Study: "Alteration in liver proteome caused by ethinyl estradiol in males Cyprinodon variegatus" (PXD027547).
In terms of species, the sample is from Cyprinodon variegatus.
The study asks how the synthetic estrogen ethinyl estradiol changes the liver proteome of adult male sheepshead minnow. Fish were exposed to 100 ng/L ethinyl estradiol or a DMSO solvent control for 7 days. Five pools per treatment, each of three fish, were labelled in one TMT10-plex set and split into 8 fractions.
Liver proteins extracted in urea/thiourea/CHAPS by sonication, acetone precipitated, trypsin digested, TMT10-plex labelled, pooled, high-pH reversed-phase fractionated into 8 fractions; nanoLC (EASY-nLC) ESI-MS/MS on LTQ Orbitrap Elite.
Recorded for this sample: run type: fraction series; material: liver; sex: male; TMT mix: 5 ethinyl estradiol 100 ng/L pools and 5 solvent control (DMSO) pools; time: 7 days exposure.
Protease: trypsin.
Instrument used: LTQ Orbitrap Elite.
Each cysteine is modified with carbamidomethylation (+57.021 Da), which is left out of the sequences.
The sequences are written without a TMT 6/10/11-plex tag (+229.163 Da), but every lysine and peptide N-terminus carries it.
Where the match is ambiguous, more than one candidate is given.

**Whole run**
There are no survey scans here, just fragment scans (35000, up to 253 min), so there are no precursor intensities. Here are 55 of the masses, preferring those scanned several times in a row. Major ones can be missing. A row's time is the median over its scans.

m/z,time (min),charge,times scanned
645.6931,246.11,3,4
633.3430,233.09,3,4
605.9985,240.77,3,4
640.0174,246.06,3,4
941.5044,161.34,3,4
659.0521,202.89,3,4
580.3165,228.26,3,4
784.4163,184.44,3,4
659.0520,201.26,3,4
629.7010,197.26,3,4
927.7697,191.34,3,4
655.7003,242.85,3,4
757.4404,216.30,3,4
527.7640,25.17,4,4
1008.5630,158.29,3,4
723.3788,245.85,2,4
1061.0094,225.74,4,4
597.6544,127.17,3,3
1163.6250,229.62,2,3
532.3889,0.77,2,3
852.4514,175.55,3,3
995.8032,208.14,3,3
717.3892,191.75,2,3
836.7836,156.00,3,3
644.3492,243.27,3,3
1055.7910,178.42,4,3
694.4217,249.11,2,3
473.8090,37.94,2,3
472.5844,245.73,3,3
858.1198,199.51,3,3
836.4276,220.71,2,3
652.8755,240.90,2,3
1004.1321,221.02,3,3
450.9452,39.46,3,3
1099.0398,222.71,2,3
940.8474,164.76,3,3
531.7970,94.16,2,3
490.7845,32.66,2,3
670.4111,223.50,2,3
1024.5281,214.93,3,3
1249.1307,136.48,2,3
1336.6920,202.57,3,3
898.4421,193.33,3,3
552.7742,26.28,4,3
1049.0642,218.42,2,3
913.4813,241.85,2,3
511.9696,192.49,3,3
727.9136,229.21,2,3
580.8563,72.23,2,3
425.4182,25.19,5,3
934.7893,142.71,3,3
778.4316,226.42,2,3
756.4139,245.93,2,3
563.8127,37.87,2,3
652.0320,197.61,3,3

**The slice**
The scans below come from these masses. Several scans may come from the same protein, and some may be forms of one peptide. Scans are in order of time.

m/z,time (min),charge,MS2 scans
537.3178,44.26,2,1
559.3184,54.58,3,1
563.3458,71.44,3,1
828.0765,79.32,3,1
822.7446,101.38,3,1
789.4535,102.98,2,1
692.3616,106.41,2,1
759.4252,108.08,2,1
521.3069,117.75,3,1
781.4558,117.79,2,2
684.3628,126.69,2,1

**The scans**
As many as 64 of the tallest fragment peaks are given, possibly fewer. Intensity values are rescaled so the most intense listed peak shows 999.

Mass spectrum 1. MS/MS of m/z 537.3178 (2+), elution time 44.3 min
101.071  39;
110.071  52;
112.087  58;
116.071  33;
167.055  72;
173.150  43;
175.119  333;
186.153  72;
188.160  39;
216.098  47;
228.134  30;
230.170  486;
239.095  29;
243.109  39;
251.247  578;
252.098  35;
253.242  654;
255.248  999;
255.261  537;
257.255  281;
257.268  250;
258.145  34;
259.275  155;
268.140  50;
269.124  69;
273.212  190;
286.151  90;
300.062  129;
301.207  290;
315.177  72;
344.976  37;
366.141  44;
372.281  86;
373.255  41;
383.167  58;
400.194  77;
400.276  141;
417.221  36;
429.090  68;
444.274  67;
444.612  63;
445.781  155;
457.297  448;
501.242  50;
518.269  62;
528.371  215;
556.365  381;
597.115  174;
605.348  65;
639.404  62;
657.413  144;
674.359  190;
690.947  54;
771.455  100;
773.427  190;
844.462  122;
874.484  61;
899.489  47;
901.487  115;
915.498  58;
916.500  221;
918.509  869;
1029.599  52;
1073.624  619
Likeliest peptide: AVGVTNQR - almost certain
Protein: Probable glycerol kinase (A0A3Q2EC52)
What each peak is:
mz,ion
101.071,Imm-Q
112.087,Imm-R-NH3
175.119,y1
230.170,cleaved tag
258.145,int(GVT)
273.212,a1
286.151,y2-NH3
301.207,b1
372.281,a2
400.194,y3-NH3
400.276,b2
417.221,y3
457.297,b3
501.242,y4-NH3
518.269,y4
528.371,a4
556.365,b4
639.404,b5-H2O
657.413,b5
674.359,y6
771.455,b6
773.427,y7
1073.624,parent

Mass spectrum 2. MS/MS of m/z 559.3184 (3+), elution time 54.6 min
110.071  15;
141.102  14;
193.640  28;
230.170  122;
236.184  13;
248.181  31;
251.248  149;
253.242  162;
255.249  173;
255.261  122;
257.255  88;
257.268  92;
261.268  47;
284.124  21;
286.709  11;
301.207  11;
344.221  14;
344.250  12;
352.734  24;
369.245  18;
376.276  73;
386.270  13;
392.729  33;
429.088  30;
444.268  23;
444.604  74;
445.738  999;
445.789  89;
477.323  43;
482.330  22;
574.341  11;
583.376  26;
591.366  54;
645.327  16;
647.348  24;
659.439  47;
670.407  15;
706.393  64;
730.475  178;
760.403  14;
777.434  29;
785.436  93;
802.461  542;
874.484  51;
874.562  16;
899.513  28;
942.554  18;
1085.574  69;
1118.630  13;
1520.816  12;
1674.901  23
Likeliest peptide: RITSDPADNTK - almost certain
Protein: NADH-cytochrome b5 reductase (A0A3Q2EK63)
What each peak is:
mz,ion
193.640,b1 2+
230.170,cleaved tag
284.124,int(DPA)
344.221,b4 2+
376.276,y1
386.270,b1
392.729,b5-H2O 2+
477.323,y2
482.330,b2-NH3
574.341,y3-NH3
583.376,b3-NH3
591.366,y3
670.407,b4-NH3
706.393,y4
760.403,y5-NH3
777.434,y5
785.436,b5-NH3
802.461,b5
874.484,y6
899.513,b6
1085.574,b8

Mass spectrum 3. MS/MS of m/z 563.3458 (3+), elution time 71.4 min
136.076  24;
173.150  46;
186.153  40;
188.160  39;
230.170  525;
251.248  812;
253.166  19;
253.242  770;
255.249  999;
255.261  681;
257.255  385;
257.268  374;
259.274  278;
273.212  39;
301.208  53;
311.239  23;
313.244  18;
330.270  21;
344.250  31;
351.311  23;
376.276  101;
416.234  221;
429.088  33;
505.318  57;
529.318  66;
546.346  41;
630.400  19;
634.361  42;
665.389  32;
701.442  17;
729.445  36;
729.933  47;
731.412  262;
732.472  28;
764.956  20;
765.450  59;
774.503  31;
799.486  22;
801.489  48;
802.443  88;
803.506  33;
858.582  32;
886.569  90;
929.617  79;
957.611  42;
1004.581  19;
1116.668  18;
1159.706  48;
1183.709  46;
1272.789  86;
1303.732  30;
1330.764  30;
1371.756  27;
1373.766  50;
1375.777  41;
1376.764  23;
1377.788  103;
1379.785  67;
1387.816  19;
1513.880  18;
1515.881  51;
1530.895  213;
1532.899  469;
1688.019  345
Likeliest peptide: ADIKAPEEK - almost certain
Protein: ATP synthase subunit gamma (A0A3Q2DDK9)
What each peak is:
mz,ion
230.170,cleaved tag
253.166,y2 2+
273.212,a1
301.208,b1
376.276,y1
416.234,b2
505.318,y2
529.318,b3
634.361,y3
731.412,y4
802.443,y5
858.582,a4
886.569,b4
929.617,a5
957.611,b5
1159.706,y6
1183.709,b7
1272.789,y7
1387.816,y8
1688.019,parent

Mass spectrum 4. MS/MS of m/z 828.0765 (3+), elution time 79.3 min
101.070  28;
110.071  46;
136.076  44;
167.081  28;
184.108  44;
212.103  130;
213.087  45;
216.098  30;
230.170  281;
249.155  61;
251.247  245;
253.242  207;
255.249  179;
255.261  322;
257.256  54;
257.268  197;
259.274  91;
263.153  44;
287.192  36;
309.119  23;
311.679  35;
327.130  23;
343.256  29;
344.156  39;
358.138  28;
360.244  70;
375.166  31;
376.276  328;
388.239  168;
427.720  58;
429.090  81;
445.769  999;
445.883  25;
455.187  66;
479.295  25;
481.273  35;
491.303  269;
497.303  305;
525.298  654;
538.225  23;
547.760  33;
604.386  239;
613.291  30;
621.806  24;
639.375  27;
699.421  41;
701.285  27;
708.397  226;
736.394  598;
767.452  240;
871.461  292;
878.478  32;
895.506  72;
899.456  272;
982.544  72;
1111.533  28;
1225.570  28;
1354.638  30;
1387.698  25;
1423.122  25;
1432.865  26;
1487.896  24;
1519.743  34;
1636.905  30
Likeliest peptide: GTHPNYPDGGQM[Oxidation]SQYLDK - almost certain
Protein: NADH-cytochrome b5 reductase (A0A3Q2EK63)
What each peak is:
mz,ion
101.070,Imm-Q
110.071,Imm-H
136.076,Imm-Y
184.108,int(PN-CO)
212.103,int(PN)
213.087,int(PD)
216.098,int(SQ)
230.170,cleaved tag
263.153,b3 2+
287.192,b1
311.679,b4 2+
327.130,int(PDGG)
358.138,int(DGGQ)
360.244,a2
375.166,int(PNY)
376.276,y1
388.239,b2
455.187,int(PDGGQ)
491.303,y2
497.303,a3
525.298,b3
547.760,b8-NH3 2+
604.386,y3
613.291,b10 2+
708.397,a5
736.394,b5
767.452,y4
871.461,a6
878.478,y5-NH3
895.506,y5
899.456,b6
982.544,y6
1111.533,b8
1225.570,b10
1354.638,y10-NH3

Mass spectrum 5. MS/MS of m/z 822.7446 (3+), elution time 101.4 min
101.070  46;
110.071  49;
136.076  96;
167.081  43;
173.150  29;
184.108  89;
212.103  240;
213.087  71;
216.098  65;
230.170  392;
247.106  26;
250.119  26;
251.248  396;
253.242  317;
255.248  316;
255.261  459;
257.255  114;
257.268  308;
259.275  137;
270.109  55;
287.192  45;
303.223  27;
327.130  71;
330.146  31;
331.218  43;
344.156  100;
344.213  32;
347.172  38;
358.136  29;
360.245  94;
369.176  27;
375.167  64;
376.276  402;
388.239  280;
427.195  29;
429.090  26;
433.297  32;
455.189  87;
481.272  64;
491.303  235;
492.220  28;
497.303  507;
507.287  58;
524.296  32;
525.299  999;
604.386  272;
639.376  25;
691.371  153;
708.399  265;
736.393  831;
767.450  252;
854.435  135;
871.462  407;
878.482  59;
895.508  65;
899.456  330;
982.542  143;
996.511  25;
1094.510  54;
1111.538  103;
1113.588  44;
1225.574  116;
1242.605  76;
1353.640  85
Against scan 4, the neutral mass is about 16.00 Da lighter. Shared peaks include scan 4's b8, b10, y1, y2, y3, y4, y5 and y6.
Likeliest peptide: GTHPNYPDGGQMSQYLDK - almost certain
Protein: NADH-cytochrome b5 reductase (A0A3Q2EK63)
What each peak is:
mz,ion
101.070,Imm-Q
110.071,Imm-H
136.076,Imm-Y
184.108,int(PN-CO)
212.103,int(PN)
213.087,int(PD)
216.098,int(SQ)
230.170,cleaved tag
270.109,int(PDG)
287.192,b1
327.130,int(PDGG)
358.136,int(DGGQ)
360.245,a2
375.167,int(PNY)
376.276,y1
388.239,b2
455.189,int(PDGGQ)
491.303,y2
497.303,a3
507.287,b3-H2O
525.299,b3
604.386,y3
708.399,a5
736.393,b5
767.450,y4
871.462,a6
878.482,y5-NH3
895.508,y5
899.456,b6
982.542,y6
996.511,b7
1094.510,b8-NH3
1111.538,b8
1113.588,y7
1225.574,b10
1353.640,b11

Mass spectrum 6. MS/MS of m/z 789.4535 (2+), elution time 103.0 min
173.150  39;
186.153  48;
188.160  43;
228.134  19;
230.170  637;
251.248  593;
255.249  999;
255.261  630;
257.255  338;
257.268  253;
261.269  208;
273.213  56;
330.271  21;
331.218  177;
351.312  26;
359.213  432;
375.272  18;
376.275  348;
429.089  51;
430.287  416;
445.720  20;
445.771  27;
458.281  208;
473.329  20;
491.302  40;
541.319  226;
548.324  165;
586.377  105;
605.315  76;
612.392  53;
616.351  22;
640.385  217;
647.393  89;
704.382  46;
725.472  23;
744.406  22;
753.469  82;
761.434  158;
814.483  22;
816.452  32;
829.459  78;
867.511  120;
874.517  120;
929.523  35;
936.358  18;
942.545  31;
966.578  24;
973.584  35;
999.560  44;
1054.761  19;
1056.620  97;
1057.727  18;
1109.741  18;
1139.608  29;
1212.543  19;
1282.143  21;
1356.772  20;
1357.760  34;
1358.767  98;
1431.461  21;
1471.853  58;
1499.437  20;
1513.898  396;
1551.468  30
Likeliest peptide: EVM[Oxidation]VINVGDK - almost certain
Protein: ATP synthase subunit gamma (A0A3Q2DDK9)
What each peak is:
mz,ion
230.170,cleaved tag
331.218,a1
359.213,b1
376.275,y1
430.287,a2
458.281,b2
491.302,y2
541.319,b3-CH4SO
548.324,y3
605.315,b3
640.385,b4-CH4SO
647.393,y4
704.382,b4
744.406,y5-NH3
753.469,b5-CH4SO
761.434,y5
867.511,b6-CH4SO
874.517,y6
966.578,b7-CH4SO
973.584,y7
1056.620,y8-CH4SO

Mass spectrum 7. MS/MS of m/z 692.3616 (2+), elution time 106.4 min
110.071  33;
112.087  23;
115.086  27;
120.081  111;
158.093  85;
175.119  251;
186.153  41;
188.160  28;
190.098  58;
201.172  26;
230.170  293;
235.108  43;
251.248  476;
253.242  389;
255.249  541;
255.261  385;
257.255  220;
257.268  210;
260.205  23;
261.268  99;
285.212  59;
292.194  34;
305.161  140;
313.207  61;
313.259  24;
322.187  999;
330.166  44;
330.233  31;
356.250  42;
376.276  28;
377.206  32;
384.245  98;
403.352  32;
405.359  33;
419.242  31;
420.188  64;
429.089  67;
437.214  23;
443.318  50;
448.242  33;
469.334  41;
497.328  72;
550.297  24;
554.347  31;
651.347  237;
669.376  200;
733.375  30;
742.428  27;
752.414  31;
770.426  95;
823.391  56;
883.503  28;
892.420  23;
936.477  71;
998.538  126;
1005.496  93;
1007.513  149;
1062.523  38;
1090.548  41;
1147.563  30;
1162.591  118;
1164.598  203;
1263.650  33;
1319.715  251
Likeliest peptide: M[Oxidation]AIGDTIDFR - almost certain
Protein: NADH-cytochrome b5 reductase (A0A3Q2EK63)
What each peak is:
mz,ion
112.087,Imm-R-NH3
120.081,Imm-F
158.093,y1-NH3
175.119,y1
230.170,cleaved tag
305.161,y2-NH3
322.187,y2
330.166,int(DTI)
377.206,b1
384.245,b2-CH4SO
420.188,y3-NH3
437.214,y3
448.242,b2
497.328,b3-CH4SO
550.297,y4
554.347,b4-CH4SO
651.347,y5
669.376,b5-CH4SO
733.375,b5
770.426,b6-CH4SO
823.391,y7
883.503,b7-CH4SO
936.477,y8
998.538,b8-CH4SO
1007.513,y9

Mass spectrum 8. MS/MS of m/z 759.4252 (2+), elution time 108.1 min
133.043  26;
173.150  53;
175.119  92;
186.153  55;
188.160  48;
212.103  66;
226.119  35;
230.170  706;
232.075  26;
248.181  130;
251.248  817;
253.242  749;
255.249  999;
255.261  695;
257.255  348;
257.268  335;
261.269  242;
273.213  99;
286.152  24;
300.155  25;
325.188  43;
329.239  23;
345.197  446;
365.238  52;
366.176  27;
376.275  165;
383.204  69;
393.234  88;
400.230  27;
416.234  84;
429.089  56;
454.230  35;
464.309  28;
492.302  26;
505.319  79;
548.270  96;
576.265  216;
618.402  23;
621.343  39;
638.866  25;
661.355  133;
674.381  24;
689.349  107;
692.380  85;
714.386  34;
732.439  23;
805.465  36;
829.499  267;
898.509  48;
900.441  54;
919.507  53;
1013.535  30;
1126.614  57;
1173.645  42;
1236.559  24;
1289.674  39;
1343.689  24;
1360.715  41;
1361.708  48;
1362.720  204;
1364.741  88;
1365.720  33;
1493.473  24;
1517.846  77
Likeliest peptide: N[Deamidated]ACLPNLEK - almost certain
Protein: NADH-cytochrome b5 reductase (A0A3Q2EK63)
What each peak is:
mz,ion
133.043,Imm-C(cam)
230.170,cleaved tag
345.197,b1
376.275,y1
416.234,b2
505.319,y2
548.270,a3
576.265,b3
618.402,y3
661.355,a4
689.349,b4
732.439,y4
829.499,y5
900.441,b6
1013.535,b7
1173.645,y8
1517.846,parent

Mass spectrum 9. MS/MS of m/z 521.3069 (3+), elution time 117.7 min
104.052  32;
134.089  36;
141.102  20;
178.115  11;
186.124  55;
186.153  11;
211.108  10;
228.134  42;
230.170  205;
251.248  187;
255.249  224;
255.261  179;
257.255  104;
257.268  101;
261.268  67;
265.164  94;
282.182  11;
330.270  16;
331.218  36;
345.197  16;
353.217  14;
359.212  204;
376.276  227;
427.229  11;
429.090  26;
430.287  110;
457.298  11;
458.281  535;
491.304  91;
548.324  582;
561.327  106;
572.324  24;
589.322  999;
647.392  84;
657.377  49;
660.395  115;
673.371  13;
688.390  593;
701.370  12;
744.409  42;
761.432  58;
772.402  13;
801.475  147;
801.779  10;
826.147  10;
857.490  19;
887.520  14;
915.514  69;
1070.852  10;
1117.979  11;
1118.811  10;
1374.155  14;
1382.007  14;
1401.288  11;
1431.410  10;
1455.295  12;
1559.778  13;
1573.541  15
Relative to scan 6, the neutral mass is about 15.99 Da lighter. Shared peaks include scan 6's b1, b2, y1, y2, y3, y4 and y5. Moved by the same mass: scan 6's b3 to 589.322, b4 to 688.390.
Likeliest peptide: EVMVINVGDK - almost certain
Protein: ATP synthase subunit gamma (A0A3Q2DDK9)
What each peak is:
mz,ion
104.052,Imm-M
228.134,int(IN)
230.170,cleaved tag
331.218,a1
359.212,b1
376.276,y1
430.287,a2
458.281,b2
491.304,y2
548.324,y3
561.327,a3
589.322,b3
647.392,y4
660.395,a4
688.390,b4
744.409,y5-NH3
761.432,y5
801.475,b5
857.490,y6-NH3
887.520,a6
915.514,b6

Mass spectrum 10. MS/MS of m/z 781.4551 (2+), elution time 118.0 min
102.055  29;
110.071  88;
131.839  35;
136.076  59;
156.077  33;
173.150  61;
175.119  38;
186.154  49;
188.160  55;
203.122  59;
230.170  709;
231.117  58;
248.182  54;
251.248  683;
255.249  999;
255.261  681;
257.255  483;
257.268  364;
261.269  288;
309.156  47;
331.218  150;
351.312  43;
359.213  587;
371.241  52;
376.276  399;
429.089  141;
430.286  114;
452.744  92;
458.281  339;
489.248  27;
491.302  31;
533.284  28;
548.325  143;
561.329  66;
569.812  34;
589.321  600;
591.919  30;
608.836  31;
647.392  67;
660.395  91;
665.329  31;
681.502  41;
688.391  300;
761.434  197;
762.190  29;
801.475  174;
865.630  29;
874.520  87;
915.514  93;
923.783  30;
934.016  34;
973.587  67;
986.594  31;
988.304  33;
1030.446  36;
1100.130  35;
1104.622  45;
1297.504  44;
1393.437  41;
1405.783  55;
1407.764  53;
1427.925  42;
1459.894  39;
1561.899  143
Same neutral mass as scan 9, at another charge and at about the same time. Recurring here: that scan's b4, b5, b6, y1, y2, y3, y4 and y5.
Likeliest peptide: EVMVINVGDK - almost certain
Protein: ATP synthase subunit gamma (A0A3Q2DDK9)
What each peak is:
mz,ion
102.055,Imm-E
230.170,cleaved tag
331.218,a1
359.213,b1
376.276,y1
430.286,a2
458.281,b2
491.302,y2
548.325,y3
561.329,a3
589.321,b3
647.392,y4
660.395,a4
688.391,b4
761.434,y5
801.475,b5
874.520,y6
915.514,b6
973.587,y7
1104.622,y8
1561.899,parent

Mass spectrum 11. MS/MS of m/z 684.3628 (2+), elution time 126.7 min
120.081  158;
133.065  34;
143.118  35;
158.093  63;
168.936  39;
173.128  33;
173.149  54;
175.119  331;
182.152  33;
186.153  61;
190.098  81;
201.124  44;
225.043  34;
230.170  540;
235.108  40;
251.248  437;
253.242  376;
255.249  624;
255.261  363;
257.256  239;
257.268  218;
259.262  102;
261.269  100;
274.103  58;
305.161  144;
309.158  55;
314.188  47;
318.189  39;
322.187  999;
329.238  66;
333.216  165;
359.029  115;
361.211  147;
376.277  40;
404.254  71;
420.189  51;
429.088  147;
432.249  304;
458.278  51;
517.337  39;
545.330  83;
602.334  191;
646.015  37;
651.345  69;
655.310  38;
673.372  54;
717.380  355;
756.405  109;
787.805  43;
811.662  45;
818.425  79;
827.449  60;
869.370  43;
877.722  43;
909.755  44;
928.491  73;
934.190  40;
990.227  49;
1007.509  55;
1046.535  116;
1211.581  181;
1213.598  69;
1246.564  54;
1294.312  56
Against scan 7, this peptide measures about 16.00 Da lighter. Recurring here: scan 7's y1, y2, y5 and y9. Shifted by that mass: scan 7's b1 to 361.211, b2 to 432.249, b5 to 717.380.
Likeliest peptide: MAIGDTIDFR - almost certain
Protein: NADH-cytochrome b5 reductase (A0A3Q2EK63)
What each peak is:
mz,ion
120.081,Imm-F
158.093,y1-NH3
175.119,y1
230.170,cleaved tag
274.103,int(GDT)
305.161,y2-NH3
322.187,y2
333.216,a1
361.211,b1
404.254,a2
420.189,y3-NH3
432.249,b2
517.337,a3
545.330,b3
651.345,y5
717.380,b5
818.425,b6
1007.509,y9
1046.535,b8

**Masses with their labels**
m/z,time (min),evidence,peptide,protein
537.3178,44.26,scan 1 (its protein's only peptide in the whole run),AVGVTNQR,Probable glycerol kinase (A0A3Q2EC52) (rests on one peptide)
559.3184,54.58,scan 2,RITSDPADNTK,NADH-cytochrome b5 reductase (A0A3Q2EK63)
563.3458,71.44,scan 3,ADIKAPEEK,ATP synthase subunit gamma (A0A3Q2DDK9)
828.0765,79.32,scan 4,GTHPNYPDGGQM[Oxidation]SQYLDK,NADH-cytochrome b5 reductase (A0A3Q2EK63)
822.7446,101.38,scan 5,GTHPNYPDGGQMSQYLDK,NADH-cytochrome b5 reductase (A0A3Q2EK63)
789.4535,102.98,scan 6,EVM[Oxidation]VINVGDK,ATP synthase subunit gamma (A0A3Q2DDK9)
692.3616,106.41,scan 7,M[Oxidation]AIGDTIDFR,NADH-cytochrome b5 reductase (A0A3Q2EK63)
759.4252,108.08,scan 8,N[Deamidated]ACLPNLEK,NADH-cytochrome b5 reductase (A0A3Q2EK63)
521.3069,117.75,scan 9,EVMVINVGDK,ATP synthase subunit gamma (A0A3Q2DDK9)
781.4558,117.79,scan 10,EVMVINVGDK,ATP synthase subunit gamma (A0A3Q2DDK9)
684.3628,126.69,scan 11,MAIGDTIDFR,NADH-cytochrome b5 reductase (A0A3Q2EK63)

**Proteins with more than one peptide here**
- Scans 2, 4, 5, 7, 8 and 11: 4 peptides of NADH-cytochrome b5 reductase (A0A3Q2EK63). These scans cover residues 119-146, 196-206 and 285-293 of its 304 residues.
- Scans 3, 6, 9 and 10: 2 peptides of ATP synthase subunit gamma (A0A3Q2DDK9). These scans cover residues 88-96 and 136-145 of its 307 residues.